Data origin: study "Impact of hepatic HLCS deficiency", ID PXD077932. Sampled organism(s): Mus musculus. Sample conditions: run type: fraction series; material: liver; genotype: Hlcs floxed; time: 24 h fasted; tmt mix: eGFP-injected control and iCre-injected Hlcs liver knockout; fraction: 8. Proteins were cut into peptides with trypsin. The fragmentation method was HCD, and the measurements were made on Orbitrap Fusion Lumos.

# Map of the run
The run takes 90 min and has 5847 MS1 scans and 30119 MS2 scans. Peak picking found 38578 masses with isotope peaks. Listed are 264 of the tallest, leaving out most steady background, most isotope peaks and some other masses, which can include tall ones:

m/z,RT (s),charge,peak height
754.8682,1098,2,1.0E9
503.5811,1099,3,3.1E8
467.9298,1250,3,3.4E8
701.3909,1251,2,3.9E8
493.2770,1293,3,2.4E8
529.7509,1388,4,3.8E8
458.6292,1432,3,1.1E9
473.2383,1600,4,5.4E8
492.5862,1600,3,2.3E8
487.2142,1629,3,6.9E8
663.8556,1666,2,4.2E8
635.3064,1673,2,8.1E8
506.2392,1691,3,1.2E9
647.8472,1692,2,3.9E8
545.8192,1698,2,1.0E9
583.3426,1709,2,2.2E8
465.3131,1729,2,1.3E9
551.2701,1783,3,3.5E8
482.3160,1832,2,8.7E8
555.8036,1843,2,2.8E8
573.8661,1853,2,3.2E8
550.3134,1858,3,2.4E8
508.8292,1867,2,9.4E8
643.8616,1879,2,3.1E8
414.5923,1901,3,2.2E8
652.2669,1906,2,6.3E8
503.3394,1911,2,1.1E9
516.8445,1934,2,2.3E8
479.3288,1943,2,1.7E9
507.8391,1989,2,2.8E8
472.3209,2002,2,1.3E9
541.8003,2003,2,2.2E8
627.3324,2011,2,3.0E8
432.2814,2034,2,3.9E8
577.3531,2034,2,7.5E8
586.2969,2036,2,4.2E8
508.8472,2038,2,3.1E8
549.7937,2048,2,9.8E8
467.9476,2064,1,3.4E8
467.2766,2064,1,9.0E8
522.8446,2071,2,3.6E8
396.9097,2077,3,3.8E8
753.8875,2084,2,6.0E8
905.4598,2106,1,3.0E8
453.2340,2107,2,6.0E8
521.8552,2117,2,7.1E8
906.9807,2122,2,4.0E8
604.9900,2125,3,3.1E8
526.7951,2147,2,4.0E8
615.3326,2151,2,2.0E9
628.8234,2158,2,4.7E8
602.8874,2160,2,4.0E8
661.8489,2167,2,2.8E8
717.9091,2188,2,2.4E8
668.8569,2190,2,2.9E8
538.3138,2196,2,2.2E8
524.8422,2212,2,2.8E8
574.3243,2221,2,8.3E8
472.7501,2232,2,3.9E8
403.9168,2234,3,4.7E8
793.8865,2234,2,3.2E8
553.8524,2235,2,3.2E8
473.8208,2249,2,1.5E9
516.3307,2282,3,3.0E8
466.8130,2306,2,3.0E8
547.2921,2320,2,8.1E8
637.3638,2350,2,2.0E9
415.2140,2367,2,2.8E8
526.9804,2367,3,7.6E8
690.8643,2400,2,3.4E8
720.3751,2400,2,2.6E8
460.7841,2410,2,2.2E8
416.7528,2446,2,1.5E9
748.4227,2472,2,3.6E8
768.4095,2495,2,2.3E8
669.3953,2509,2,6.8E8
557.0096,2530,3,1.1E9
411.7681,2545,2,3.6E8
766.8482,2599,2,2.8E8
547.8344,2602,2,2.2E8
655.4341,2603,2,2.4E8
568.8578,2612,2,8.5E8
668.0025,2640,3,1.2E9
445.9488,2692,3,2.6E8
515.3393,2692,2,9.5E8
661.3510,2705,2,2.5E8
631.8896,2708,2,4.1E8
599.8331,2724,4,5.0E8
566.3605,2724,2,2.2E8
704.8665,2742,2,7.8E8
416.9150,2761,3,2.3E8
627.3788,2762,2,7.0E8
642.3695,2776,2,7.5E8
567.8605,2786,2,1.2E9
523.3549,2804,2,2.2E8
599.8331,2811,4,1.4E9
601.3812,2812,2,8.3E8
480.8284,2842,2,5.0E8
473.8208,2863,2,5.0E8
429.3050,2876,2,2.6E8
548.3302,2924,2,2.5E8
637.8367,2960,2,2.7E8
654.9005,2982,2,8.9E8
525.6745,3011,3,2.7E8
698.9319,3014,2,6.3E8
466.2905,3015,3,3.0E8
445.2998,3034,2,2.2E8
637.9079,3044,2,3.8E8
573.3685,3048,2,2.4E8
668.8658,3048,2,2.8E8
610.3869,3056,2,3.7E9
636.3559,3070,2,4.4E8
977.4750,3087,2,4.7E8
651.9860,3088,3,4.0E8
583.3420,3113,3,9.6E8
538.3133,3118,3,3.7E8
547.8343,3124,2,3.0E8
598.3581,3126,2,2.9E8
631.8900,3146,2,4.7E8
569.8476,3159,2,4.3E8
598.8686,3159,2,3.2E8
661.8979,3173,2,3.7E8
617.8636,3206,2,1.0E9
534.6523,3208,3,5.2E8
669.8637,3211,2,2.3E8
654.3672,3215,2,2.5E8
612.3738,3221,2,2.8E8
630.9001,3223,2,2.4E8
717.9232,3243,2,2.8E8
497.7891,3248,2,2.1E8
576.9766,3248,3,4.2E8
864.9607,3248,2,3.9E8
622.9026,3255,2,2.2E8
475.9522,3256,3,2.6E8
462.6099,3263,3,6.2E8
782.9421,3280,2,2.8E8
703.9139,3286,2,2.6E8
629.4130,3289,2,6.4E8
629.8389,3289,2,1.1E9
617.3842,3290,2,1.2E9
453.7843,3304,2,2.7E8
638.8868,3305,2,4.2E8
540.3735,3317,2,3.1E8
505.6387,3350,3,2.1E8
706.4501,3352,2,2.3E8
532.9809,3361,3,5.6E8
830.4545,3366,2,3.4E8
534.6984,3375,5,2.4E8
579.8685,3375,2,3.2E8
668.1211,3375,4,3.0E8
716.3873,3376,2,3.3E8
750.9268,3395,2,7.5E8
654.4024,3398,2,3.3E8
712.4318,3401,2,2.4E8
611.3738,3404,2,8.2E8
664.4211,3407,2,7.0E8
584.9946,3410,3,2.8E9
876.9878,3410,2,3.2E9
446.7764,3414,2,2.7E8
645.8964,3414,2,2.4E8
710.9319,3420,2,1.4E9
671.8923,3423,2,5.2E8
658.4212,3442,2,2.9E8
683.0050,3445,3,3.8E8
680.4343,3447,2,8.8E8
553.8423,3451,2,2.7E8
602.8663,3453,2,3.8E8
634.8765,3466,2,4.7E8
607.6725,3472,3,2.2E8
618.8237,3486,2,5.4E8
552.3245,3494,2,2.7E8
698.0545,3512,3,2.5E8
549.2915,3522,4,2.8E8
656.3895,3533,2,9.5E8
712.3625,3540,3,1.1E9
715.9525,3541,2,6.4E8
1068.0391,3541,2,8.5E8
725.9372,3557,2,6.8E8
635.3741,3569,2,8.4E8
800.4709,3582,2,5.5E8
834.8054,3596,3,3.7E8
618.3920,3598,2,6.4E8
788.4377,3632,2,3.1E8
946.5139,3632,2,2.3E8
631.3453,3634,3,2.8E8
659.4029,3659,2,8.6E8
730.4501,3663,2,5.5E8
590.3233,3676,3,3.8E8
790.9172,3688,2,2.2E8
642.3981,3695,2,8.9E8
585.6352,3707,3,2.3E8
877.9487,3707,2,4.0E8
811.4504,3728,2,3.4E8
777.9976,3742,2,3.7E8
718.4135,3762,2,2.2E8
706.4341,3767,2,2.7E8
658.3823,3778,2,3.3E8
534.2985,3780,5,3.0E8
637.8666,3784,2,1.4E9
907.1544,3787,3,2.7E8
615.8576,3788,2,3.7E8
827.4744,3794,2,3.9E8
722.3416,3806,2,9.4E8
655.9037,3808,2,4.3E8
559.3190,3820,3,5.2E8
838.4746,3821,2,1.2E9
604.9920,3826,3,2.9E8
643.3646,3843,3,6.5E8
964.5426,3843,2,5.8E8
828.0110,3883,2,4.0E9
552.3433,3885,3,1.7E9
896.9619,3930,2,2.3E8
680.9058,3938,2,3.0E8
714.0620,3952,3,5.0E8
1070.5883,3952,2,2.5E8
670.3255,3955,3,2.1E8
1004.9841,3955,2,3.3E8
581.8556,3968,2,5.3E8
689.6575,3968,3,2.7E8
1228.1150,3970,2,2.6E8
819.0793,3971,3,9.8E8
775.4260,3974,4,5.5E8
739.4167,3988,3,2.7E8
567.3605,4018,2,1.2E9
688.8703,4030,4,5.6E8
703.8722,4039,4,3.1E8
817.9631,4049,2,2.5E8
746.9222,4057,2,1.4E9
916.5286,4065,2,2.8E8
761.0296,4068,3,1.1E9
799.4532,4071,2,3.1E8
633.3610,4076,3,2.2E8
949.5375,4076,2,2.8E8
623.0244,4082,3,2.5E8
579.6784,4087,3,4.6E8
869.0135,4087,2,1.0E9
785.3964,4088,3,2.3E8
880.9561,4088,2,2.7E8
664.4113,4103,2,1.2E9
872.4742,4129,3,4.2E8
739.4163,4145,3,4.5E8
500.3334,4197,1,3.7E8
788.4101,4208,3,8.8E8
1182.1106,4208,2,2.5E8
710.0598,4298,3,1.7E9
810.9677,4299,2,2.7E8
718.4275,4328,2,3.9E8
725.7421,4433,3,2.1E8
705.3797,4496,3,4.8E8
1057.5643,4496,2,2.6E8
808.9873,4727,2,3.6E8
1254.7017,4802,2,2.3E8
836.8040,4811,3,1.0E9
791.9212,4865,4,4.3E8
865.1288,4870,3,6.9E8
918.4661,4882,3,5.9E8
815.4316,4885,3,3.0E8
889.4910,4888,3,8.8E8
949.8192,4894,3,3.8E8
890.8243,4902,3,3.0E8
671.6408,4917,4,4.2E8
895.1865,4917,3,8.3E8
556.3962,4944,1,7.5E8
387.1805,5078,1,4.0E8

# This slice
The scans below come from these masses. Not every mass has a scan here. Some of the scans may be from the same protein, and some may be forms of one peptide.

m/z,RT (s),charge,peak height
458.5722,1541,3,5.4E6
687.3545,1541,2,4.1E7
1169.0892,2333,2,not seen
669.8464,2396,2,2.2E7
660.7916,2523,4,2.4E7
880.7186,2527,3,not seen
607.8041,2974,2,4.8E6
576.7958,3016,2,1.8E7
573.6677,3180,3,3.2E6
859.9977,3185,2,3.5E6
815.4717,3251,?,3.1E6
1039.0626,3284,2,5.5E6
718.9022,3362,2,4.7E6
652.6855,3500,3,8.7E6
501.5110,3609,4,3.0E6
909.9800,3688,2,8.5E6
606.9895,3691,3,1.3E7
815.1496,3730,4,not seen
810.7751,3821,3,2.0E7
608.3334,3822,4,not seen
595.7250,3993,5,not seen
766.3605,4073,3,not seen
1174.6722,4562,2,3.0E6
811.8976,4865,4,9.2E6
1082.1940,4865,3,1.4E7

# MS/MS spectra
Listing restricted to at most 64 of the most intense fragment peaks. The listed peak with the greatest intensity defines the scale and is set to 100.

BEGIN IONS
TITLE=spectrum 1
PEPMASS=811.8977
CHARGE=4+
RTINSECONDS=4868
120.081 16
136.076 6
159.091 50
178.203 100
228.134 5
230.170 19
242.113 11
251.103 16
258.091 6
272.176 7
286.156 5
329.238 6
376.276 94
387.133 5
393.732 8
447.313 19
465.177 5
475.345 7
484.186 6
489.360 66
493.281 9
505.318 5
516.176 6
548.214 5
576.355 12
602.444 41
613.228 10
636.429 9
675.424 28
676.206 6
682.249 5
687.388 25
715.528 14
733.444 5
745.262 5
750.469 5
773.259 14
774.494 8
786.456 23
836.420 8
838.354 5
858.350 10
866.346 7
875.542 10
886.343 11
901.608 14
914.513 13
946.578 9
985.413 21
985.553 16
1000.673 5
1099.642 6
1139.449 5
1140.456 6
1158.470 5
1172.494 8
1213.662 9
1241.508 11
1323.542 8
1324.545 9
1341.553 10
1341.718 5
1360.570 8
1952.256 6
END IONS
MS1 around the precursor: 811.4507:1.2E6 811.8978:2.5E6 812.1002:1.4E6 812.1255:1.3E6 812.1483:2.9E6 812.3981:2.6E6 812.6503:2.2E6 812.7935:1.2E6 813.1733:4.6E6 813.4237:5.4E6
Top candidate: DYWTYHGSFTTPPC(+57.02)EEC(+57.02)IVWLLLK(+229.16), highly likely, 90%
From: Carbonic anhydrase 3 (Ca3, P16015)
Ion assignments:
| m/z | ion |
|---|---|
| 120.081 | F immonium |
| 136.076 | Y immonium |
| 159.091 | W immonium |
| 230.170 | cleaved tag |
| 251.103 | a2 |
| 376.276 | y1 |
| 387.133 | int. PC(+57.02)E |
| 465.177 | b3 |
| 484.186 | int. PPC(+57.02)E |
| 489.360 | y2 |
| 516.176 | int. PC(+57.02)EE |
| 548.214 | b4-H2O |
| 602.444 | y3 |
| 613.228 | int. PPC(+57.02)EE |
| 676.206 | int. PC(+57.02)EEC(+57.02) |
| 715.528 | y4 |
| 773.259 | int. PPC(+57.02)EEC(+57.02) |
| 838.354 | a6 |
| 866.346 | b6 |
| 901.608 | y5 |
| 1000.673 | y6 |
| 1139.449 | b9-H2O |
| 1140.456 | b9-H2O iso1 |
| 1172.494 | b19++ |
| 1341.553 | b11-H2O |

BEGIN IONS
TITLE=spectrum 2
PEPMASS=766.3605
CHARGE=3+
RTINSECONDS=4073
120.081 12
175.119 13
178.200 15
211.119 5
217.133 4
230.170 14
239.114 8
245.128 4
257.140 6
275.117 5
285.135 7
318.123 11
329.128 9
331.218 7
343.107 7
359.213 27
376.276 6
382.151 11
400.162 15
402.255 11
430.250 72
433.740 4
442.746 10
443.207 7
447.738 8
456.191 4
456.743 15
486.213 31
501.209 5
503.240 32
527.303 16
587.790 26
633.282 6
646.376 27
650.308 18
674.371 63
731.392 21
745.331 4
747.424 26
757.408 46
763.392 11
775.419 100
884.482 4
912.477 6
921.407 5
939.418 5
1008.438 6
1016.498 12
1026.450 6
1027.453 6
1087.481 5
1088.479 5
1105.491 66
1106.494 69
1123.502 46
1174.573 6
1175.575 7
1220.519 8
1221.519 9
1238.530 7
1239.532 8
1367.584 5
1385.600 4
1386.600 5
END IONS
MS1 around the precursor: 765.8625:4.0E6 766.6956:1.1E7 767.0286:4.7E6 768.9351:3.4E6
Top candidate: unassigned

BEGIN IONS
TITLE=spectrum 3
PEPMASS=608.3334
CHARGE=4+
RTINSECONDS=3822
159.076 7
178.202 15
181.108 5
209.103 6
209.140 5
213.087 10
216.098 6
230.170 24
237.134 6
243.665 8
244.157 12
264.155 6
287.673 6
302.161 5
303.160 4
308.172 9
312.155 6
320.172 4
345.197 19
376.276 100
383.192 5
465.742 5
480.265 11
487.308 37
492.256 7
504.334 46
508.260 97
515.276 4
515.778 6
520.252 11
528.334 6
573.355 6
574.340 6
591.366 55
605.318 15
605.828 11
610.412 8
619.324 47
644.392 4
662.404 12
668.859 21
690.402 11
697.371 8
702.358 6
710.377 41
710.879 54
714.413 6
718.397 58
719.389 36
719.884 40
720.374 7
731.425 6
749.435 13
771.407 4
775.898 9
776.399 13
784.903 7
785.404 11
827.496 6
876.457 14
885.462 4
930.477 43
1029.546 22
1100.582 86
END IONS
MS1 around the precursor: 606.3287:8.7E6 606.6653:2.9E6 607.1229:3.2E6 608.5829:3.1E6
Top candidate: (+229.16)-DYPLPDVAHVTMLSASQK(+229.16), almost certain, 99%
From: Cytochrome c oxidase subunit 4 isoform 1, mitochondrial (Cox4i1, P19783)
Ion assignments:
| m/z | ion |
|---|---|
| 159.076 | int. SA |
| 181.108 | int. AH-CO |
| 209.103 | int. AH |
| 209.140 | int. HV-CO |
| 213.087 | int. PD |
| 216.098 | int. SQ |
| 230.170 | cleaved tag |
| 237.134 | int. HV |
| 244.157 | y2-NH3++ |
| 287.673 | y3-NH3++ |
| 308.172 | int. VAH |
| 312.155 | int. PDV |
| 345.197 | b1 |
| 376.276 | y1 |
| 383.192 | int. PDVA |
| 480.265 | a2 |
| 487.308 | y2-NH3 |
| 504.334 | y2 |
| 508.260 | b2 |
| 520.252 | int. PDVAH |
| 573.355 | y3-H2O |
| 574.340 | y3-NH3 |
| 591.366 | y3 |
| 605.318 | b3 |
| 619.324 | b9++ |
| 644.392 | y4-H2O |
| 662.404 | y4 |
| 668.859 | b10++ |
| 690.402 | a4 |
| 710.377 | b11-H2O++ |
| 710.879 | b11-H2O++ iso1 |
| 718.397 | b4 |
| 719.389 | b11++ |
| 731.425 | y5-H2O |
| 749.435 | y5 |
| 775.898 | b12-H2O++ |
| 776.399 | b12-H2O++ iso1 |
| 784.903 | b12++ |
| 785.404 | b12++ iso1 |
| 930.477 | b6 |
| 1029.546 | b7 |
| 1100.582 | b8 |

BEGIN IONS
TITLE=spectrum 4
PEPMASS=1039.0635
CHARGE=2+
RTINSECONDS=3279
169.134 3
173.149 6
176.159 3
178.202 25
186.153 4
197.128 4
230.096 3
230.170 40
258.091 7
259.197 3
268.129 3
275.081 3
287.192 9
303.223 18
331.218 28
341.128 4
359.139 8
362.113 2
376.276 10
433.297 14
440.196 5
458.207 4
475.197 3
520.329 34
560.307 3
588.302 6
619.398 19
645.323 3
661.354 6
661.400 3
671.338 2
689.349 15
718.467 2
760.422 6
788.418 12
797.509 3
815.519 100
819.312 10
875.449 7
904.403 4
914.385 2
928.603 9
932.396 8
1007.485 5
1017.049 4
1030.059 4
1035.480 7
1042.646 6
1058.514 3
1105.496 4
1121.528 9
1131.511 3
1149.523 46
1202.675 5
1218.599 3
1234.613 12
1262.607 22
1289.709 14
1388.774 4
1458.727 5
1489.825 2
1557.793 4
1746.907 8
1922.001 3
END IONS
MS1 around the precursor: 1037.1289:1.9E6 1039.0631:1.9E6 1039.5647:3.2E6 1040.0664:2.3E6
Top candidate: (+229.16)-TPC(+57.02)TVSC(+57.02)NIPVVSGK(+229.16), almost certain, 99%
From: Fibrinogen beta chain (Fgb, Q8K0E8)
Ion assignments:
| m/z | ion |
|---|---|
| 169.134 | int. PV-CO |
| 197.128 | int. PV |
| 230.096 | int. PC(+57.02)-CO |
| 230.170 | cleaved tag |
| 258.091 | int. PC(+57.02) |
| 275.081 | int. C(+57.02)N |
| 303.223 | a1 |
| 331.218 | b1 |
| 341.128 | int. PC(+57.02)T-H2O |
| 359.139 | int. PC(+57.02)T |
| 362.113 | int. SC(+57.02)N |
| 376.276 | y1 |
| 433.297 | y2 |
| 458.207 | int. PC(+57.02)TV |
| 475.197 | int. SC(+57.02)NI |
| 520.329 | y3 |
| 560.307 | a3 |
| 588.302 | b3 |
| 619.398 | y4 |
| 661.354 | a4 |
| 671.338 | b4-H2O |
| 689.349 | b4 |
| 718.467 | y5 |
| 760.422 | a5 |
| 788.418 | b5 |
| 797.509 | y6-H2O |
| 815.519 | y6 |
| 875.449 | b6 |
| 928.603 | y7 |
| 1007.485 | a7 |
| 1030.059 | p-H2O++ |
| 1035.480 | b7 |
| 1042.646 | y8 |
| 1121.528 | a8 |
| 1131.511 | b8-H2O |
| 1149.523 | b8 |
| 1202.675 | y9 |
| 1234.613 | a9 |
| 1262.607 | b9 |
| 1289.709 | y10 |
| 1388.774 | y11 |
| 1458.727 | b11 |
| 1489.825 | y12 |
| 1557.793 | b12 |
| 1746.907 | y14 |

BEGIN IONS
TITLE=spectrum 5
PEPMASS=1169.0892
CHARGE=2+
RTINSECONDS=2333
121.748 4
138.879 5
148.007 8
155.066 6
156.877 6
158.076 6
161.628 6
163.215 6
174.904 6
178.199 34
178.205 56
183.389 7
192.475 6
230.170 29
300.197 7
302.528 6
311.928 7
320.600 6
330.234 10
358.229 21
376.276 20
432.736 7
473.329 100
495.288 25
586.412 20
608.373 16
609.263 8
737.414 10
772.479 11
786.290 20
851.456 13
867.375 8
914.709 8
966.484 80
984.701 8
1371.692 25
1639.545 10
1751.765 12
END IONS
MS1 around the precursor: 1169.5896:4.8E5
Top candidate: (+229.16)-QHLENDPGSNEDADIPK(+229.16), almost certain, 99%
From: Thioredoxin-like protein 1 (Txnl1, Q8CDN6)
Ion assignments:
| m/z | ion |
|---|---|
| 230.170 | cleaved tag |
| 330.234 | a1 |
| 358.229 | b1 |
| 376.276 | y1 |
| 473.329 | y2 |
| 495.288 | b2 |
| 586.412 | y3 |
| 608.373 | b3 |
| 737.414 | b4 |
| 772.479 | y5 |
| 851.456 | b5 |
| 867.375 | b14-H2O++ |
| 966.484 | b6 |
| 1371.692 | y11 |
| 1751.765 | b14 |

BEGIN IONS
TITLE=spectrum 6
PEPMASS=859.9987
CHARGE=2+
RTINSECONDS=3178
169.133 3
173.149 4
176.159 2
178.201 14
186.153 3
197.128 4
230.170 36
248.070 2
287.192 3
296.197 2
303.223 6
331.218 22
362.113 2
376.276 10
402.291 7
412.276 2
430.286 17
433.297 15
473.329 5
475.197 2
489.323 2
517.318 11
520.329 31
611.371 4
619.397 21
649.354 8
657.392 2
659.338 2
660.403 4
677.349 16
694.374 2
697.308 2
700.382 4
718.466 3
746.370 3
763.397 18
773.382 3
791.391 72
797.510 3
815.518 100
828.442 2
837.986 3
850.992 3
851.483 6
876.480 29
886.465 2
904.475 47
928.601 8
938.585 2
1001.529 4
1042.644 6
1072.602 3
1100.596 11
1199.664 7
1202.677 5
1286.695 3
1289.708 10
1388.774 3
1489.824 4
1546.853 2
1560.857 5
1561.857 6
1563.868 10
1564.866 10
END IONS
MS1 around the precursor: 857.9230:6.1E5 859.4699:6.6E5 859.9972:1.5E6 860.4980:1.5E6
Relative to scan 4, the neutral mass is about 358.13 Da lighter. The peaks in common include scan 4's y4, y5, y6, y7, y8, y9, y10 and y11. Moved by the same mass: that scan's b5 to 430.286 (b2 here), b6 to 517.318 (b3 here), b7 to 677.349 (b4 here), b8 to 791.391 (b5 here), b9 to 904.475 (b6 here).
Top candidate: (+229.16)-TVSC(+57.02)NIPVVSGK(+229.16), almost certain, 99%
From: Fibrinogen beta chain (Fgb, Q8K0E8)
Ion assignments:
| m/z | ion |
|---|---|
| 169.133 | int. PV-CO |
| 197.128 | int. PV |
| 230.170 | cleaved tag |
| 248.070 | int. SC(+57.02) |
| 296.197 | int. PVV |
| 303.223 | a1 |
| 331.218 | b1 |
| 362.113 | int. SC(+57.02)N |
| 376.276 | y1 |
| 402.291 | a2 |
| 412.276 | b2-H2O |
| 430.286 | b2 |
| 433.297 | y2 |
| 475.197 | int. SC(+57.02)NI |
| 489.323 | a3 |
| 517.318 | b3 |
| 520.329 | y3 |
| 619.397 | y4 |
| 649.354 | a4 |
| 659.338 | b4-H2O |
| 677.349 | b4 |
| 718.466 | y5 |
| 763.397 | a5 |
| 773.382 | b5-H2O |
| 791.391 | b5 |
| 797.510 | y6-H2O |
| 815.518 | y6 |
| 850.992 | p-H2O++ |
| 851.483 | p-NH3++ |
| 876.480 | a6 |
| 886.465 | b6-H2O |
| 904.475 | b6 |
| 928.601 | y7 |
| 1001.529 | b7 |
| 1042.644 | y8 |
| 1072.602 | a8 |
| 1100.596 | b8 |
| 1199.664 | b9 |
| 1202.677 | y9 |
| 1286.695 | b10 |
| 1289.708 | y10 |
| 1388.774 | y11 |

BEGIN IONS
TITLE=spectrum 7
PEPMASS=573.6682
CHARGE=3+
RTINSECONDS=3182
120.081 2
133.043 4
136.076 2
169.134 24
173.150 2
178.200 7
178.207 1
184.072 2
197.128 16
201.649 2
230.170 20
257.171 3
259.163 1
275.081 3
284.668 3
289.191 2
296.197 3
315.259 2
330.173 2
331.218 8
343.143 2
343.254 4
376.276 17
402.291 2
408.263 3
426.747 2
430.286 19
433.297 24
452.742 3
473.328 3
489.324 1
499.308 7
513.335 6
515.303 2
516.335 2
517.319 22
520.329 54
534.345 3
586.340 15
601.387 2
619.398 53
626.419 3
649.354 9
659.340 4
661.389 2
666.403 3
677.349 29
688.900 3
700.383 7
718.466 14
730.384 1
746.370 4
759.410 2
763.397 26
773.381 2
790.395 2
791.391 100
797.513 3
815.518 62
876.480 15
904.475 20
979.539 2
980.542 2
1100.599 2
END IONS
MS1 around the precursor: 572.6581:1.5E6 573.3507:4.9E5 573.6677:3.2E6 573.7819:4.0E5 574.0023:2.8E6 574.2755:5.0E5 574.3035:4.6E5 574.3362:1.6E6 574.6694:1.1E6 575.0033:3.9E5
Same neutral mass as scan 6, in a different charge state and at about the same time. The peaks in common include scan 6's b6, b8, y1, y2, y3, y4, y5 and y6.
Top candidate: (+229.16)-TVSC(+57.02)NIPVVSGK(+229.16), almost certain, 99%
From: Fibrinogen beta chain (Fgb, Q8K0E8)
Ion assignments:
| m/z | ion |
|---|---|
| 133.043 | C(cam) immonium |
| 169.134 | int. PV-CO |
| 197.128 | int. PV |
| 230.170 | cleaved tag |
| 275.081 | int. C(+57.02)N |
| 296.197 | int. PVV |
| 331.218 | b1 |
| 376.276 | y1 |
| 402.291 | a2 |
| 408.263 | y6++ |
| 430.286 | b2 |
| 433.297 | y2 |
| 489.324 | a3 |
| 499.308 | b3-H2O |
| 517.319 | b3 |
| 520.329 | y3 |
| 601.387 | y4-H2O |
| 619.398 | y4 |
| 649.354 | a4 |
| 659.340 | b4-H2O |
| 677.349 | b4 |
| 718.466 | y5 |
| 763.397 | a5 |
| 773.381 | b5-H2O |
| 791.391 | b5 |
| 797.513 | y6-H2O |
| 815.518 | y6 |
| 876.480 | a6 |
| 904.475 | b6 |
| 1100.599 | b8 |

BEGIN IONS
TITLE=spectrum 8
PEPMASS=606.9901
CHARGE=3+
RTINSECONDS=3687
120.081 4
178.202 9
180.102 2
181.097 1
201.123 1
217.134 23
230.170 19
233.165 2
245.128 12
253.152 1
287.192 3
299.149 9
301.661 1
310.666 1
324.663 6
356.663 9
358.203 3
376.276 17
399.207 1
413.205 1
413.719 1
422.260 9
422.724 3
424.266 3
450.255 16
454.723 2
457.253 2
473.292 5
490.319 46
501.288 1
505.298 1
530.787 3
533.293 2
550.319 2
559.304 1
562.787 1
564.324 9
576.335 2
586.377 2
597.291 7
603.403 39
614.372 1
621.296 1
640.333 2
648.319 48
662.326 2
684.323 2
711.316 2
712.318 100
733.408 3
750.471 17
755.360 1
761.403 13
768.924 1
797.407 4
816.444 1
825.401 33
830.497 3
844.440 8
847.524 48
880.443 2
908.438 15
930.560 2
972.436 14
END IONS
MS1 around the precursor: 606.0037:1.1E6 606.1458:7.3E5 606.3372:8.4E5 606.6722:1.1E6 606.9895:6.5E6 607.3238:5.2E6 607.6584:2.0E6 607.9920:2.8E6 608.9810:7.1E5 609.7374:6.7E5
Top candidate: (+229.16)-GYM(+15.99)DLM(+15.99)PFINK(+229.16), almost certain, 99%
From: Thioredoxin-like protein 1 (Txnl1, Q8CDN6)
Ion assignments:
| m/z | ion |
|---|---|
| 120.081 | F immonium |
| 217.134 | int. PF-CO |
| 230.170 | cleaved tag |
| 245.128 | int. PF |
| 287.192 | b1 |
| 376.276 | y1 |
| 422.260 | a2 |
| 424.266 | y5++ |
| 450.255 | b2 |
| 473.292 | y2-NH3 |
| 490.319 | y2 |
| 533.293 | b3-CH4SO |
| 586.377 | y3-NH3 |
| 597.291 | b3 |
| 603.403 | y3 |
| 648.319 | b4-CH4SO |
| 684.323 | a4 |
| 712.318 | b4 |
| 750.471 | y4 |
| 761.403 | b5-CH4SO |
| 797.407 | a5 |
| 825.401 | b5 |
| 830.497 | y5-NH3 |
| 847.524 | y5 |
| 908.438 | b6-CH4SO |
| 930.560 | y6-CH4SO |
| 972.436 | b6 |

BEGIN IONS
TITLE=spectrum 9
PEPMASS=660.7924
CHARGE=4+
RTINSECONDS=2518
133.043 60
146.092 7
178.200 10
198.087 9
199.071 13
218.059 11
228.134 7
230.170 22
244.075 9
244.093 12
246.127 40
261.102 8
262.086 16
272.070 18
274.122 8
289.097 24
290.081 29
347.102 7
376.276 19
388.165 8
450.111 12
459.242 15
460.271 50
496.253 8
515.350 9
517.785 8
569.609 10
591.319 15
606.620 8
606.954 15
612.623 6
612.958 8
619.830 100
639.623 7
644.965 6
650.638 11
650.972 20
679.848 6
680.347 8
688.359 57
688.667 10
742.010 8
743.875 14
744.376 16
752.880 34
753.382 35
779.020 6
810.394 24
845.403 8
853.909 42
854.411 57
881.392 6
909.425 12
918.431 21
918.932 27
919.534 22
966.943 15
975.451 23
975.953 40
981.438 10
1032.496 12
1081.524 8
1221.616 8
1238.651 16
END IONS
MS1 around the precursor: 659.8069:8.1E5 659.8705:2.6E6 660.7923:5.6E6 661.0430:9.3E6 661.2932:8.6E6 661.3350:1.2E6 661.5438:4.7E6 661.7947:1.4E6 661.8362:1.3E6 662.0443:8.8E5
Top candidate: AGC(+57.02)EC(+57.02)LNESDEHGFDNC(+57.02)LRK(+229.16), almost certain, 99%
From: Thioredoxin-like protein 1 (Txnl1, Q8CDN6)
Ion assignments:
| m/z | ion |
|---|---|
| 133.043 | C(cam) immonium |
| 218.059 | int. GC(+57.02) |
| 228.134 | int. LN |
| 230.170 | cleaved tag |
| 244.093 | int. NE |
| 246.127 | int. C(+57.02)L-CO |
| 261.102 | a3 |
| 262.086 | int. C(+57.02)E-CO |
| 272.070 | int. C(+57.02)E-H2O |
| 274.122 | int. C(+57.02)L |
| 289.097 | b3 |
| 290.081 | int. C(+57.02)E |
| 347.102 | int. GC(+57.02)E |
| 376.276 | y1 |
| 388.165 | int. C(+57.02)LN |
| 450.111 | int. C(+57.02)EC(+57.02) |
| 459.242 | y9+++ |
| 460.271 | y5++ |
| 515.350 | y2-NH3 |
| 517.785 | y6++ |
| 569.609 | y12+++ |
| 591.319 | y7++ |
| 612.623 | y13+++ |
| 612.958 | y13+++ iso1 |
| 619.830 | y8++ |
| 650.638 | y14+++ |
| 650.972 | y14+++ iso1 |
| 679.848 | y9-NH3++ |
| 680.347 | y9-NH3++ iso1 |
| 688.359 | y9++ |
| 743.875 | y10-H2O++ |
| 744.376 | y10-H2O++ iso1 |
| 752.880 | y10++ |
| 753.382 | y10++ iso1 |
| 810.394 | y11++ |
| 845.403 | y12-NH3++ |
| 853.909 | y12++ |
| 854.411 | y12++ iso1 |
| 909.425 | y13-H2O++ |
| 918.431 | y13++ |
| 918.932 | y13++ iso1 |
| 919.534 | y5 |
| 966.943 | y14-NH3++ |
| 975.451 | y14++ |
| 975.953 | y14++ iso1 |
| 1221.616 | y8-NH3 |
| 1238.651 | y8 |

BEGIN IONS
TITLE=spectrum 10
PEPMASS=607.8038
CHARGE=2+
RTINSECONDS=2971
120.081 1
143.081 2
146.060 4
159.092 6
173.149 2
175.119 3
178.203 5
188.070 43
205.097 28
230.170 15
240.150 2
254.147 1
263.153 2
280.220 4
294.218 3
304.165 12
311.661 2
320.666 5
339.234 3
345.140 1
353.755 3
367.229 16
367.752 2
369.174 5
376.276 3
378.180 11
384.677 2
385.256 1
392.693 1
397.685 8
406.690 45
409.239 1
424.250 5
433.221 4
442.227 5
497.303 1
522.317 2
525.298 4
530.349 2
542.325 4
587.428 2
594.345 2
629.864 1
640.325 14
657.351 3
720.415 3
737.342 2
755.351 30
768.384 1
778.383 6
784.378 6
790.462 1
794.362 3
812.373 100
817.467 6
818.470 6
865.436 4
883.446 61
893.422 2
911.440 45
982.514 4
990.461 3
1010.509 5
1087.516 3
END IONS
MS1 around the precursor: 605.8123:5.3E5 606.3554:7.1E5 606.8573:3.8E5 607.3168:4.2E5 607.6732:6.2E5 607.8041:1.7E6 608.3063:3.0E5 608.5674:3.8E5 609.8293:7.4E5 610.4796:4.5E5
Top candidate: (+229.16)-HGTDDGVVW, almost certain, 99%
From: Fibrinogen beta chain (Fgb, Q8K0E8)
Ion assignments:
| m/z | ion |
|---|---|
| 159.092 | W immonium |
| 205.097 | y1 |
| 230.170 | cleaved tag |
| 304.165 | y2 |
| 311.661 | b4-H2O++ |
| 320.666 | b4++ |
| 339.234 | a1 |
| 367.229 | b1 |
| 369.174 | b5-H2O++ |
| 378.180 | b5++ |
| 397.685 | b6-H2O++ |
| 406.690 | b6++ |
| 424.250 | b2 |
| 497.303 | a3 |
| 525.298 | b3 |
| 640.325 | b4 |
| 737.342 | b5-H2O |
| 755.351 | b5 |
| 784.378 | a6 |
| 794.362 | b6-H2O |
| 812.373 | b6 |
| 883.446 | a7 |
| 911.440 | b7 |
| 982.514 | a8 |
| 1010.509 | b8 |

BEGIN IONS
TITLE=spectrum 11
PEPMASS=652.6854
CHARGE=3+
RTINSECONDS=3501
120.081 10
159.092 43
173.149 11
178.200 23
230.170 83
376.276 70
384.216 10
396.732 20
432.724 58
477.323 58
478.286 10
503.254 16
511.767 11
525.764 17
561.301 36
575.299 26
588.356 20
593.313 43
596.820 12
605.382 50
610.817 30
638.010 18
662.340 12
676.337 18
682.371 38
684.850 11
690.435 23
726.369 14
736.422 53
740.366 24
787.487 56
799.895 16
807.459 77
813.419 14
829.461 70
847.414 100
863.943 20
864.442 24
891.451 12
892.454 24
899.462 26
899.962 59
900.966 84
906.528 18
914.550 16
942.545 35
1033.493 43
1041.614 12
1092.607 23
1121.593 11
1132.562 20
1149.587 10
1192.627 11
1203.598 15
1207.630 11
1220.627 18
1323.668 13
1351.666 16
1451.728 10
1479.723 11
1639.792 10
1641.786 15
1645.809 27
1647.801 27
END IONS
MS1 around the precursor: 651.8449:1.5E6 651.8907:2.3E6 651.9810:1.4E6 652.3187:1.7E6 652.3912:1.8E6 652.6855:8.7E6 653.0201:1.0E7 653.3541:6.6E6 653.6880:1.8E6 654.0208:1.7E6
Top candidate: (+229.16)-TFDRDWVAMQTK(+229.16), almost certain, 99%
From: Cytochrome c oxidase subunit 4 isoform 1, mitochondrial (Cox4i1, P19783)
Ion assignments:
| m/z | ion |
|---|---|
| 120.081 | F immonium |
| 159.092 | W immonium |
| 230.170 | cleaved tag |
| 376.276 | y1 |
| 432.724 | b5++ |
| 477.323 | y2 |
| 478.286 | b2 |
| 525.764 | b6++ |
| 575.299 | b7++ |
| 588.356 | y3-NH3 |
| 593.313 | b3 |
| 605.382 | y3 |
| 610.817 | b8++ |
| 676.337 | b9++ |
| 682.371 | y9++ |
| 736.422 | y4 |
| 740.366 | b10++ |
| 807.459 | y5 |
| 813.419 | y11++ |
| 847.414 | b5-NH3 |
| 864.442 | b5 |
| 906.528 | y6 |
| 1033.493 | b6-NH3 |
| 1092.607 | y7 |
| 1121.593 | a7 |
| 1132.562 | b7-NH3 |
| 1149.587 | b7 |
| 1192.627 | a8 |
| 1203.598 | b8-NH3 |
| 1207.630 | y8 |
| 1220.627 | b8 |
| 1323.668 | a9 |
| 1351.666 | b9 |
| 1451.728 | a10 |
| 1479.723 | b10 |

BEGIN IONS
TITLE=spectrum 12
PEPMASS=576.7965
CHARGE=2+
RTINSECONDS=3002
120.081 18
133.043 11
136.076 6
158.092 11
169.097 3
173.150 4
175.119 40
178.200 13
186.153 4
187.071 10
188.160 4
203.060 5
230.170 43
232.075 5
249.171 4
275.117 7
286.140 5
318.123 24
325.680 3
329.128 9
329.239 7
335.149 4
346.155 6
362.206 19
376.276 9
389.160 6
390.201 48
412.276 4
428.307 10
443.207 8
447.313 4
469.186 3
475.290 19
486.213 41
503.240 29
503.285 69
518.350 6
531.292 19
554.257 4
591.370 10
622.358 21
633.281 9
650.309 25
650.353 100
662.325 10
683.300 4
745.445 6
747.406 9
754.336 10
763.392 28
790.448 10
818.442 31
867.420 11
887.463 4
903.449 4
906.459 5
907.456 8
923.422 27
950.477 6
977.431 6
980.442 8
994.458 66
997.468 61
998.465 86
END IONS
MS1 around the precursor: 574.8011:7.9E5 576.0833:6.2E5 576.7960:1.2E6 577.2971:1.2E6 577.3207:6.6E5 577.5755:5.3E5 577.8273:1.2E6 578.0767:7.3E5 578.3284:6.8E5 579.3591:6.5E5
Top candidate: (+229.16)-C(+57.02)LFPAC(+57.02)R, almost certain, 99%
From: Carbonic anhydrase 3 (Ca3, P16015)
Ion assignments:
| m/z | ion |
|---|---|
| 120.081 | F immonium |
| 133.043 | C(cam) immonium |
| 158.092 | y1-NH3 |
| 169.097 | int. PA |
| 175.119 | y1 |
| 230.170 | cleaved tag |
| 232.075 | int. AC(+57.02) |
| 318.123 | y2-NH3 |
| 329.128 | int. PAC(+57.02) |
| 335.149 | y2 |
| 362.206 | a1 |
| 389.160 | y3-NH3 |
| 390.201 | b1 |
| 475.290 | a2 |
| 486.213 | y4-NH3 |
| 503.240 | y4 |
| 503.285 | b2 |
| 622.358 | a3 |
| 633.281 | y5-NH3 |
| 650.309 | y5 |
| 650.353 | b3 |
| 747.406 | b4 |
| 763.392 | y6 |
| 790.448 | a5 |
| 818.442 | b5 |

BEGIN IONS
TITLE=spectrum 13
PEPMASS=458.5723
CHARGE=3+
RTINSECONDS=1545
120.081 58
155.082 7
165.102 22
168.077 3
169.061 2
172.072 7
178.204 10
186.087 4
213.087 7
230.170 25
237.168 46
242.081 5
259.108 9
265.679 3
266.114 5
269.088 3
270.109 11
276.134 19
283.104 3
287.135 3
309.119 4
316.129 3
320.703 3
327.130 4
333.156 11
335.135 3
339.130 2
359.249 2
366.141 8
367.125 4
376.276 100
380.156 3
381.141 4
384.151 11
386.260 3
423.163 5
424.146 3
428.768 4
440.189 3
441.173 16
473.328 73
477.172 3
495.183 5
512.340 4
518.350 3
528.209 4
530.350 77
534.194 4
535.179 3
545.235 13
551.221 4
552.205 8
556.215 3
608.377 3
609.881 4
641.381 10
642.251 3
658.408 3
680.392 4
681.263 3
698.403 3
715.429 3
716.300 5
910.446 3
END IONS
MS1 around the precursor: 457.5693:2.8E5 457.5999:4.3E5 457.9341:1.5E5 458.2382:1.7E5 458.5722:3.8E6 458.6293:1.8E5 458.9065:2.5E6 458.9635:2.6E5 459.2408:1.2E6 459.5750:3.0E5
Top candidate: FQGPDNGQGPK(+229.16), almost certain, 99%
From: Thioredoxin-like protein 1 (Txnl1, Q8CDN6)
Ion assignments:
| m/z | ion |
|---|---|
| 120.081 | F immonium |
| 155.082 | int. GP |
| 172.072 | int. NG |
| 186.087 | int. QG |
| 213.087 | int. PD |
| 230.170 | cleaved tag |
| 237.168 | y2++ |
| 259.108 | b2-NH3 |
| 265.679 | y3++ |
| 270.109 | int. GPD |
| 276.134 | b2 |
| 316.129 | b3-NH3 |
| 327.130 | int. PDN |
| 333.156 | b3 |
| 359.249 | y1-NH3 |
| 376.276 | y1 |
| 384.151 | int. GPDN |
| 473.328 | y2 |
| 512.340 | y3-H2O |
| 528.209 | b5-NH3 |
| 530.350 | y3 |
| 545.235 | b5 |
| 641.381 | y4-NH3 |
| 642.251 | b6-NH3 |
| 658.408 | y4 |
| 698.403 | y5-NH3 |
| 715.429 | y5 |
| 716.300 | b7 |

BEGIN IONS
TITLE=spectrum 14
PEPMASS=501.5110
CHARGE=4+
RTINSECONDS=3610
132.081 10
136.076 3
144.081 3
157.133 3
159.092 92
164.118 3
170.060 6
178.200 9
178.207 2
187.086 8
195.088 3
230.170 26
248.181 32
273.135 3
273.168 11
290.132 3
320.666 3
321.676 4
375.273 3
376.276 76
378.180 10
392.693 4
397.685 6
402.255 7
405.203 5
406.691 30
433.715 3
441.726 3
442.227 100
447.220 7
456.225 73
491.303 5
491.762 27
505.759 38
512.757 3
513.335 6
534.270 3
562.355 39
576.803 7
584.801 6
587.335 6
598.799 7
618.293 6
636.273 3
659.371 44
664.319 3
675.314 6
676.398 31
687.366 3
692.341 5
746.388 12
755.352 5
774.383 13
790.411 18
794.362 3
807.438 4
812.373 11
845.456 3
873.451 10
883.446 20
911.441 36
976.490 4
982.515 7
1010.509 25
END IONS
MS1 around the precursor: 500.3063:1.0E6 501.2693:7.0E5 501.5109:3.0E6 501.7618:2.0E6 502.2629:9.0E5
Relative to scan 10, this peptide measures about 788.42 Da heavier. Recurring here: that scan's b4++, b5, b5++, b6, b6++, b7 and b8.
Top candidate: (+229.16)-HGTDDGVVWMNWK(+229.16), almost certain, 99%
From: Fibrinogen beta chain (Fgb, Q8K0E8)
Ion assignments:
| m/z | ion |
|---|---|
| 159.092 | W immonium |
| 230.170 | cleaved tag |
| 273.168 | y2-NH3++ |
| 320.666 | b4++ |
| 376.276 | y1 |
| 378.180 | b5++ |
| 397.685 | b6-H2O++ |
| 406.691 | b6++ |
| 447.220 | b7-H2O++ |
| 456.225 | b7++ |
| 505.759 | b8++ |
| 562.355 | y2 |
| 598.799 | b9++ |
| 659.371 | y3-NH3 |
| 664.319 | b10++ |
| 676.398 | y3 |
| 755.352 | b5 |
| 790.411 | y4-NH3 |
| 794.362 | b6-H2O |
| 807.438 | y4 |
| 812.373 | b6 |
| 883.446 | a7 |
| 911.441 | b7 |
| 976.490 | y5-NH3 |
| 982.515 | a8 |
| 1010.509 | b8 |

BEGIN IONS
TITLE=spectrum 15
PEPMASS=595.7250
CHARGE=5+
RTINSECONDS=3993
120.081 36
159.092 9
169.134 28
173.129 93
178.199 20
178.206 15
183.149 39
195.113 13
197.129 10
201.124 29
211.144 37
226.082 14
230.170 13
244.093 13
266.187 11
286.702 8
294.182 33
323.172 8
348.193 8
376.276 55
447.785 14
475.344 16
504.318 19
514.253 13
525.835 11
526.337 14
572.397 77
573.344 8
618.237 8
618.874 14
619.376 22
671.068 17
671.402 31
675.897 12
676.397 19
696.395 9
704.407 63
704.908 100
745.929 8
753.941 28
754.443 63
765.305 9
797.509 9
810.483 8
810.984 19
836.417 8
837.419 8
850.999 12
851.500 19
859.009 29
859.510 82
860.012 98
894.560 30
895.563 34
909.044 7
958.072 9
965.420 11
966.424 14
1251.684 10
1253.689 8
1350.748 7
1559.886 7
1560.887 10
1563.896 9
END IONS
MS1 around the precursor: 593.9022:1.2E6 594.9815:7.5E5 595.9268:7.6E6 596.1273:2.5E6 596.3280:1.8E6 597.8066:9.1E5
Top candidate: SLFSSAENEPPVPLVGNWRPPQPVK(+229.16), almost certain, 99%
From: Carbonic anhydrase 3 (Ca3, P16015)
Ion assignments:
| m/z | ion |
|---|---|
| 120.081 | F immonium |
| 159.092 | W immonium |
| 173.129 | a2 |
| 201.124 | b2 |
| 230.170 | cleaved tag |
| 286.702 | y3++ |
| 294.182 | int. PPV |
| 323.172 | int. PPQ |
| 348.193 | b3 |
| 376.276 | y1 |
| 447.785 | y6++ |
| 475.344 | y2 |
| 504.318 | int. PPVPL |
| 514.253 | int. GNWR |
| 525.835 | y7++ |
| 526.337 | y7++ iso1 |
| 572.397 | y3 |
| 618.874 | y8++ |
| 675.897 | y9++ |
| 676.397 | y9++ iso1 |
| 704.407 | y10++ |
| 704.908 | y10++ iso1 |
| 753.941 | y11++ |
| 797.509 | y5 |
| 810.483 | y12++ |
| 859.009 | y13++ |
| 894.560 | y6 |
| 895.563 | y6 iso1 |
| 965.420 | b9 |

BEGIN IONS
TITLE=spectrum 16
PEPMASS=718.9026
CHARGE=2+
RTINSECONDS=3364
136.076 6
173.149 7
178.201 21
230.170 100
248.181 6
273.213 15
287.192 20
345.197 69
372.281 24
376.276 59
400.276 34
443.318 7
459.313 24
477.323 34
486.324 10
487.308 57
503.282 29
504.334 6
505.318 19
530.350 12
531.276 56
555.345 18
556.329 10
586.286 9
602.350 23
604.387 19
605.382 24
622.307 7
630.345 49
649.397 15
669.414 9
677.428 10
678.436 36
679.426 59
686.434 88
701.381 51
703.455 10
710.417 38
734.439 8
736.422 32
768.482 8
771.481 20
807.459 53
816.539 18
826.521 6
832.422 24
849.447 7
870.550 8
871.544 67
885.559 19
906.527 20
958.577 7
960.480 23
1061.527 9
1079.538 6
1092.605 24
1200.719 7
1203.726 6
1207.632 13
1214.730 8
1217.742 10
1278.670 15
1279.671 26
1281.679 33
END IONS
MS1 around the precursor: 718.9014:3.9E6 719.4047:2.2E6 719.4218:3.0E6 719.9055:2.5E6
Compared with scan 11, the neutral mass is about 519.24 Da lighter. Shared peaks include scan 11's y1, y2, y3, y4, y5, y6 and y7. Shifted by that mass: scan 11's b5 to 345.197 (b1 here), b7 to 630.345 (b3 here), b8 to 701.381 (b4 here), b9 to 832.422 (b5 here), b10 to 960.480 (b6 here).
Top candidate: (+229.16)-DWVAMQTK(+229.16), almost certain, 99%
From: Cytochrome c oxidase subunit 4 isoform 1, mitochondrial (Cox4i1, P19783)
Ion assignments:
| m/z | ion |
|---|---|
| 230.170 | cleaved tag |
| 345.197 | b1 |
| 376.276 | y1 |
| 459.313 | y2-H2O |
| 477.323 | y2 |
| 503.282 | a2 |
| 531.276 | b2 |
| 602.350 | a3 |
| 605.382 | y3 |
| 630.345 | b3 |
| 701.381 | b4 |
| 736.422 | y4 |
| 807.459 | y5 |
| 832.422 | b5 |
| 906.527 | y6 |
| 960.480 | b6 |
| 1061.527 | b7 |
| 1092.605 | y7 |

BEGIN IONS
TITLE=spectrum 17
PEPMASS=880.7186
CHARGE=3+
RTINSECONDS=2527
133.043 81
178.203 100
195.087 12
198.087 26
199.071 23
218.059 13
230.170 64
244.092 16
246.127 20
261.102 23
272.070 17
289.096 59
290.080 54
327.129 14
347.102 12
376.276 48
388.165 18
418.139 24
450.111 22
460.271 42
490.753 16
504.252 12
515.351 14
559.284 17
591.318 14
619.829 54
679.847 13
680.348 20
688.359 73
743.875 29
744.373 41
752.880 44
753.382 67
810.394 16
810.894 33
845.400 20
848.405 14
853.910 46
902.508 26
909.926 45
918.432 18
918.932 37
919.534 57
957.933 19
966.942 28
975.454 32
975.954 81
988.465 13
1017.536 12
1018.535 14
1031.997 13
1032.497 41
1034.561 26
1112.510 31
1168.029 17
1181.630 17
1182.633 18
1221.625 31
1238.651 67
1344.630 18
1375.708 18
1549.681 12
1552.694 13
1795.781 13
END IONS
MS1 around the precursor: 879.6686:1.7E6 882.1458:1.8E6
The same neutral mass as scan 9, in a different charge state and at about the same time. Shared peaks include that scan's y8, y8++, y9++, y10++, y11++, y12++, y13++ and y14++.
Top candidate: AGC(+57.02)EC(+57.02)LNESDEHGFDNC(+57.02)LRK(+229.16), almost certain, 99%
From: Thioredoxin-like protein 1 (Txnl1, Q8CDN6)
Ion assignments:
| m/z | ion |
|---|---|
| 133.043 | C(cam) immonium |
| 195.087 | int. HG |
| 218.059 | int. GC(+57.02) |
| 230.170 | cleaved tag |
| 244.092 | int. NE |
| 261.102 | a3 |
| 272.070 | int. C(+57.02)E-H2O |
| 289.096 | b3 |
| 290.080 | int. C(+57.02)E |
| 347.102 | int. GC(+57.02)E |
| 376.276 | y1 |
| 388.165 | int. C(+57.02)LN |
| 418.139 | b4 |
| 450.111 | int. C(+57.02)EC(+57.02) |
| 460.271 | y5++ |
| 515.351 | y2-NH3 |
| 591.318 | y7++ |
| 619.829 | y8++ |
| 679.847 | y9-NH3++ |
| 680.348 | y9-NH3++ iso1 |
| 688.359 | y9++ |
| 743.875 | y10-H2O++ |
| 744.373 | y10-NH3++ |
| 752.880 | y10++ |
| 753.382 | y10++ iso1 |
| 810.394 | y11++ |
| 845.400 | y12-NH3++ |
| 853.910 | y12++ |
| 902.508 | y5-NH3 |
| 909.926 | y13-NH3++ |
| 918.432 | y13++ |
| 918.932 | y13++ iso1 |
| 919.534 | y5 |
| 966.942 | y14-NH3++ |
| 975.454 | y14++ |
| 1017.536 | y6-NH3 |
| 1018.535 | y6-NH3 iso1 |
| 1031.997 | y15++ |
| 1034.561 | y6 |
| 1181.630 | y7 |
| 1182.633 | y7 iso1 |
| 1221.625 | y8-NH3 |
| 1238.651 | y8 |
| 1375.708 | y9 |

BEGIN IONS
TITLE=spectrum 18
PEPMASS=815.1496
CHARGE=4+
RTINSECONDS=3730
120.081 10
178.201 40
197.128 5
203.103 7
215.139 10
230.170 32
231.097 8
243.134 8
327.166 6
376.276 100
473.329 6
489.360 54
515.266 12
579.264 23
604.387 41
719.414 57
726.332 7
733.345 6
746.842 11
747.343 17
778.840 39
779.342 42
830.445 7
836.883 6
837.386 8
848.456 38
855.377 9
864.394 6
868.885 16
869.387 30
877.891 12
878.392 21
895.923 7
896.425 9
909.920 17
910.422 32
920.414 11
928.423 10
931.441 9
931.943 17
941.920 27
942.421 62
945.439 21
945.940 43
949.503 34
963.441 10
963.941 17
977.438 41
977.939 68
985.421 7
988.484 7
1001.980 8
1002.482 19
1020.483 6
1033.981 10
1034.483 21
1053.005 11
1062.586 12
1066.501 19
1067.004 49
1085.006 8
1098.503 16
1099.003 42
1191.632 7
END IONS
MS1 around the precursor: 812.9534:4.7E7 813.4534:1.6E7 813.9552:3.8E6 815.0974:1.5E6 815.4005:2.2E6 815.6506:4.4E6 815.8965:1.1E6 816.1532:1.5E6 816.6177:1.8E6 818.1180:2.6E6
Top candidate: (+229.16)-SM(+15.99)DFEEAERSEPTQALELTEDDIK(+229.16), almost certain, 99%
From: Thioredoxin-like protein 1 (Txnl1, Q8CDN6)
Ion assignments:
| m/z | ion |
|---|---|
| 120.081 | F immonium |
| 197.128 | int. LT-H2O |
| 203.103 | int. TE-CO |
| 215.139 | int. LT |
| 230.170 | cleaved tag |
| 231.097 | int. TE |
| 243.134 | int. LE |
| 327.166 | int. PTQ |
| 376.276 | y1 |
| 489.360 | y2 |
| 515.266 | b3-CH4SO |
| 579.264 | b3 |
| 604.387 | y3 |
| 719.414 | y4 |
| 726.332 | b4 |
| 778.840 | b11++ |
| 779.342 | b11++ iso1 |
| 830.445 | y5-H2O |
| 848.456 | y5 |
| 855.377 | b5 |
| 868.885 | b13-H2O++ |
| 869.387 | b13-H2O++ iso1 |
| 877.891 | b13++ |
| 878.392 | b13++ iso1 |
| 920.414 | b6-CH4SO |
| 941.920 | b14++ |
| 949.503 | y6 |
| 977.438 | b15++ |
| 977.939 | b15++ iso1 |
| 1033.981 | b16++ |
| 1034.483 | b16++ iso1 |
| 1062.586 | y7 |
| 1098.503 | b17++ |
| 1191.632 | y8 |

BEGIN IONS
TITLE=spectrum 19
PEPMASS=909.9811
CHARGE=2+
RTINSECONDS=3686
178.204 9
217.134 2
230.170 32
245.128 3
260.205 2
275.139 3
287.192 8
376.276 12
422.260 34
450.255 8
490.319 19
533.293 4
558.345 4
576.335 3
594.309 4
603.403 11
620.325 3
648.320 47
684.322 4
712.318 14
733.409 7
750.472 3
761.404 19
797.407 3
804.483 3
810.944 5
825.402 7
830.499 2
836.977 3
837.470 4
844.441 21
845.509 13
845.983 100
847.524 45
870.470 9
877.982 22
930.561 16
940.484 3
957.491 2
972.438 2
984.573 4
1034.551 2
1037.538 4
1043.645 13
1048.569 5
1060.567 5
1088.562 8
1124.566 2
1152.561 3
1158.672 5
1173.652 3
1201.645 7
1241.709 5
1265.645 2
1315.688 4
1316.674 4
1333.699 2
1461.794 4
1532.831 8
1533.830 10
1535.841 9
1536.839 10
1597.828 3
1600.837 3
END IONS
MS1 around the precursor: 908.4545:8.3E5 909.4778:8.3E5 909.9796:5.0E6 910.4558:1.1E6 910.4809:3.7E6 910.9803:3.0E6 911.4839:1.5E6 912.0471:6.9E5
The same neutral mass as scan 8, at another charge and at about the same time. Shared peaks include that scan's b4, b5, b6, y1, y2, y3, y4 and y5.
Top candidate: (+229.16)-GYM(+15.99)DLM(+15.99)PFINK(+229.16), almost certain, 99%
From: Thioredoxin-like protein 1 (Txnl1, Q8CDN6)
Ion assignments:
| m/z | ion |
|---|---|
| 230.170 | cleaved tag |
| 287.192 | b1 |
| 376.276 | y1 |
| 422.260 | a2 |
| 450.255 | b2 |
| 490.319 | y2 |
| 533.293 | b3-CH4SO |
| 603.403 | y3 |
| 648.320 | b4-CH4SO |
| 684.322 | a4 |
| 712.318 | b4 |
| 750.472 | y4 |
| 761.404 | b5-CH4SO |
| 797.407 | a5 |
| 825.402 | b5 |
| 830.499 | y5-NH3 |
| 847.524 | y5 |
| 877.982 | p-CH4SO++ |
| 930.561 | y6-CH4SO |
| 972.438 | b6 |
| 1043.645 | y7-CH4SO |
| 1152.561 | b8-CH4SO |
| 1158.672 | y8-CH4SO |
| 1265.645 | b9-CH4SO |

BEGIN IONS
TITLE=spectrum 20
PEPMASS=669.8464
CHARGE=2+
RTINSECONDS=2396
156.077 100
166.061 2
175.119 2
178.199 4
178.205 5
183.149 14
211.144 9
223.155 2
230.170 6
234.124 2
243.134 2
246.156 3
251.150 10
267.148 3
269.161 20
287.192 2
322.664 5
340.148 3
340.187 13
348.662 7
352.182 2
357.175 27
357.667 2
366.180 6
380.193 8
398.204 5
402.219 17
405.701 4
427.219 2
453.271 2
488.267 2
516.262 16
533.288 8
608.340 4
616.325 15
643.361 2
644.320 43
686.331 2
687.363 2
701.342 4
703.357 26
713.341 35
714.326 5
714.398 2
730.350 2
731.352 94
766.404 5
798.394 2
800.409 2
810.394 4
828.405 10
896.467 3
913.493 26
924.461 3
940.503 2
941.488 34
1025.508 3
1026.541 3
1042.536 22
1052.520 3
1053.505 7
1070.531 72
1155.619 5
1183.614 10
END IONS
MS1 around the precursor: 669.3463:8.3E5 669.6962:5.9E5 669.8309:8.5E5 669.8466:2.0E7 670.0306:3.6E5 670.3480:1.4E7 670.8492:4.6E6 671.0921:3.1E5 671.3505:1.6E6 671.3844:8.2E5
Top candidate: (+229.16)-GDNQSPIELH, almost certain, 99%
From: Carbonic anhydrase 3 (Ca3, P16015)
Ion assignments:
| m/z | ion |
|---|---|
| 156.077 | y1 |
| 183.149 | int. PI-CO |
| 211.144 | int. PI |
| 230.170 | cleaved tag |
| 243.134 | int. IE |
| 251.150 | y2-H2O |
| 269.161 | y2 |
| 287.192 | b1 |
| 340.187 | int. PIE |
| 380.193 | y3-H2O |
| 398.204 | y3 |
| 402.219 | b2 |
| 427.219 | int. SPIE |
| 453.271 | int. PIEL |
| 488.267 | a3 |
| 516.262 | b3 |
| 608.340 | y5 |
| 616.325 | a4 |
| 644.320 | b4 |
| 703.357 | a5 |
| 713.341 | b5-H2O |
| 714.326 | b5-NH3 |
| 731.352 | b5 |
| 800.409 | a6 |
| 810.394 | b6-H2O |
| 828.405 | b6 |
| 913.493 | a7 |
| 924.461 | b7-NH3 |
| 941.488 | b7 |
| 1042.536 | a8 |
| 1053.505 | b8-NH3 |
| 1070.531 | b8 |
| 1155.619 | a9 |
| 1183.614 | b9 |

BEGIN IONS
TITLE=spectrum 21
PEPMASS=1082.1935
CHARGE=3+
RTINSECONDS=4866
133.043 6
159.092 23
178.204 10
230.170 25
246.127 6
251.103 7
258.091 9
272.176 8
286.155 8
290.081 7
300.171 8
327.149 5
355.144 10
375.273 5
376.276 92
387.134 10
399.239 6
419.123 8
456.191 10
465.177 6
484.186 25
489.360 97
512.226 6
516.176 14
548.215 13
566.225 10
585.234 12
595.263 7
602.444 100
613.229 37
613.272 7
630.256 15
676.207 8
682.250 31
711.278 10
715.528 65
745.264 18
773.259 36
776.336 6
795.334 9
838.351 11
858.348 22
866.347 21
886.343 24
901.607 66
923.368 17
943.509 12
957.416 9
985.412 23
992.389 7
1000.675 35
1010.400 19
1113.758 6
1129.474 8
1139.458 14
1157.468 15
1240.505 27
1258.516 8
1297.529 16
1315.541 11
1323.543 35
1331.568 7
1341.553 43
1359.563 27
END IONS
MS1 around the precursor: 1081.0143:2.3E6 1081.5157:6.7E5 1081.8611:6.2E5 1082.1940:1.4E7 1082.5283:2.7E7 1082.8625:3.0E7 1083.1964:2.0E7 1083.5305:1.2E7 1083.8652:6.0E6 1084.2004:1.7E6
Same neutral mass as scan 1, in a different charge state and at about the same time. Recurring here: that scan's b3, b6, y1, y2, y3, y4, y5 and y6.
Top candidate: DYWTYHGSFTTPPC(+57.02)EEC(+57.02)IVWLLLK(+229.16), almost certain, 99%
From: Carbonic anhydrase 3 (Ca3, P16015)
Ion assignments:
| m/z | ion |
|---|---|
| 133.043 | C(cam) immonium |
| 159.092 | W immonium |
| 230.170 | cleaved tag |
| 251.103 | a2 |
| 258.091 | int. PC(+57.02) |
| 272.176 | int. WL-CO |
| 286.155 | int. VW |
| 290.081 | int. C(+57.02)E |
| 300.171 | int. WL |
| 355.144 | int. PPC(+57.02) |
| 376.276 | y1 |
| 387.134 | int. PC(+57.02)E |
| 399.239 | int. IVW |
| 419.123 | int. C(+57.02)EE |
| 456.191 | int. TPPC(+57.02) |
| 465.177 | b3 |
| 484.186 | int. PPC(+57.02)E |
| 489.360 | y2 |
| 516.176 | int. PC(+57.02)EE |
| 548.215 | b4-H2O |
| 566.225 | b4 |
| 602.444 | y3 |
| 613.229 | int. PPC(+57.02)EE |
| 676.207 | int. PC(+57.02)EEC(+57.02) |
| 711.278 | b5-H2O |
| 715.528 | y4 |
| 773.259 | int. PPC(+57.02)EEC(+57.02) |
| 838.351 | a6 |
| 866.347 | b6 |
| 901.607 | y5 |
| 923.368 | b7 |
| 943.509 | y13++ |
| 992.389 | b8-H2O |
| 1000.675 | y6 |
| 1010.400 | b8 |
| 1113.758 | y7 |
| 1129.474 | a9 |
| 1139.458 | b9-H2O |
| 1157.468 | b9 |
| 1240.505 | b10-H2O |
| 1258.516 | b10 |
| 1331.568 | a11 |
| 1341.553 | b11-H2O |
| 1359.563 | b11 |

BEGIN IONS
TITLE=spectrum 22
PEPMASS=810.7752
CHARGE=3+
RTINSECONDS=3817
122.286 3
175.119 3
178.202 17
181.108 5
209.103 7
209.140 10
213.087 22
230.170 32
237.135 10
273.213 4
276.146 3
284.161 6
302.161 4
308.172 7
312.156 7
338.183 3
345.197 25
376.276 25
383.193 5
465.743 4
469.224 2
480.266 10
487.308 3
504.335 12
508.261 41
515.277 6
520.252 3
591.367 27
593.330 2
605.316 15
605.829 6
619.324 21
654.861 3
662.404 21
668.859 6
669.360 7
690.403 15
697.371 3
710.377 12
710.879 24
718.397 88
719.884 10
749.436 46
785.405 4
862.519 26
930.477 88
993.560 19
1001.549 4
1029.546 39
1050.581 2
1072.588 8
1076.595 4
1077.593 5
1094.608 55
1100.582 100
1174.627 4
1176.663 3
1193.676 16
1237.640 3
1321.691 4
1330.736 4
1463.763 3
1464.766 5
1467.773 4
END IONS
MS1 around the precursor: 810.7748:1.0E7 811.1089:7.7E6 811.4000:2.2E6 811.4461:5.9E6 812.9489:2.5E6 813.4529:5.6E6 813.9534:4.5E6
The same neutral mass as scan 3, at another charge and at about the same time. Shared peaks include that scan's b8, b9++, b10++, y1, y2, y3, y4 and y5.
Top candidate: (+229.16)-DYPLPDVAHVTMLSASQK(+229.16), almost certain, 99%
From: Cytochrome c oxidase subunit 4 isoform 1, mitochondrial (Cox4i1, P19783)
Ion assignments:
| m/z | ion |
|---|---|
| 181.108 | int. AH-CO |
| 209.103 | int. AH |
| 209.140 | int. HV-CO |
| 213.087 | int. PD |
| 230.170 | cleaved tag |
| 237.135 | int. HV |
| 308.172 | int. VAH |
| 312.156 | int. PDV |
| 338.183 | int. HVT |
| 345.197 | b1 |
| 376.276 | y1 |
| 383.193 | int. PDVA |
| 469.224 | int. HVTM |
| 480.266 | a2 |
| 487.308 | y2-NH3 |
| 504.335 | y2 |
| 508.261 | b2 |
| 520.252 | int. PDVAH |
| 591.367 | y3 |
| 593.330 | int. PLPDVA |
| 605.316 | b3 |
| 619.324 | b9++ |
| 662.404 | y4 |
| 668.859 | b10++ |
| 669.360 | b10++ iso1 |
| 690.403 | a4 |
| 710.377 | b11-H2O++ |
| 718.397 | b4 |
| 749.436 | y5 |
| 862.519 | y6 |
| 930.477 | b6 |
| 993.560 | y7 |
| 1001.549 | a7 |
| 1029.546 | b7 |
| 1072.588 | a8 |
| 1076.595 | y8-H2O |
| 1077.593 | y8-H2O iso1 |
| 1094.608 | y8 |
| 1100.582 | b8 |
| 1193.676 | y9 |
| 1237.640 | b9 |
| 1330.736 | y10 |

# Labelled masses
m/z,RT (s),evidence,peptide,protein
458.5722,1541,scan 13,FQGPDNGQGPK(+229.16),Txnl1
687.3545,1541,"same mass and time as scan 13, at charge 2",FQGPDNGQGPK(+229.16),Txnl1
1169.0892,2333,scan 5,(+229.16)-QHLENDPGSNEDADIPK(+229.16),Txnl1
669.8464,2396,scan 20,(+229.16)-GDNQSPIELH,Ca3
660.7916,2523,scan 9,AGC(+57.02)EC(+57.02)LNESDEHGFDNC(+57.02)LRK(+229.16),Txnl1
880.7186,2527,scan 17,AGC(+57.02)EC(+57.02)LNESDEHGFDNC(+57.02)LRK(+229.16),Txnl1
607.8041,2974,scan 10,(+229.16)-HGTDDGVVW,Fgb
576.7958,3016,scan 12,(+229.16)-C(+57.02)LFPAC(+57.02)R,Ca3
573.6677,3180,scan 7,(+229.16)-TVSC(+57.02)NIPVVSGK(+229.16),Fgb
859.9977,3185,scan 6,(+229.16)-TVSC(+57.02)NIPVVSGK(+229.16),Fgb
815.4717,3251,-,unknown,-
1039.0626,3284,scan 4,(+229.16)-TPC(+57.02)TVSC(+57.02)NIPVVSGK(+229.16),Fgb
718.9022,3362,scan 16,(+229.16)-DWVAMQTK(+229.16),Cox4i1
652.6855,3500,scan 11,(+229.16)-TFDRDWVAMQTK(+229.16),Cox4i1
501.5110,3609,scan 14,(+229.16)-HGTDDGVVWMNWK(+229.16),Fgb
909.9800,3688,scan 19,(+229.16)-GYM(+15.99)DLM(+15.99)PFINK(+229.16),Txnl1
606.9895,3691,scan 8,(+229.16)-GYM(+15.99)DLM(+15.99)PFINK(+229.16),Txnl1
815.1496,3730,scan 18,(+229.16)-SM(+15.99)DFEEAERSEPTQALELTEDDIK(+229.16),Txnl1
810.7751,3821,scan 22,(+229.16)-DYPLPDVAHVTMLSASQK(+229.16),Cox4i1
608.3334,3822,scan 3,(+229.16)-DYPLPDVAHVTMLSASQK(+229.16),Cox4i1
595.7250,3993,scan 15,SLFSSAENEPPVPLVGNWRPPQPVK(+229.16),Ca3
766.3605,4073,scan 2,unknown,-
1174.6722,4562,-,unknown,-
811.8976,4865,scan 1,DYWTYHGSFTTPPC(+57.02)EEC(+57.02)IVWLLLK(+229.16),Ca3
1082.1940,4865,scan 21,DYWTYHGSFTTPPC(+57.02)EEC(+57.02)IVWLLLK(+229.16),Ca3

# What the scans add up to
- Scans 1, 12, 15, 20 and 21: 4 peptides of Carbonic anhydrase 3 (Ca3, P16015). These scans cover residues 25-34, 182-212 and 227-251 of its 260 residues.
- Scans 3, 11, 16 and 22: 3 peptides of Cytochrome c oxidase subunit 4 isoform 1, mitochondrial (Cox4i1, P19783). These scans cover residues 43-60 and 132-143 of its 169 residues.
- Scans 4, 6, 7, 10 and 14: 4 peptides of Fibrinogen beta chain (Fgb, Q8K0E8). These scans cover residues 215-229 and 449-461 of its 481 residues.
- Scans 5, 8, 9, 13, 17, 18 and 19: 5 peptides of Thioredoxin-like protein 1 (Txnl1, Q8CDN6). These scans cover residues 105-152, 182-192 and 203-226 of its 289 residues.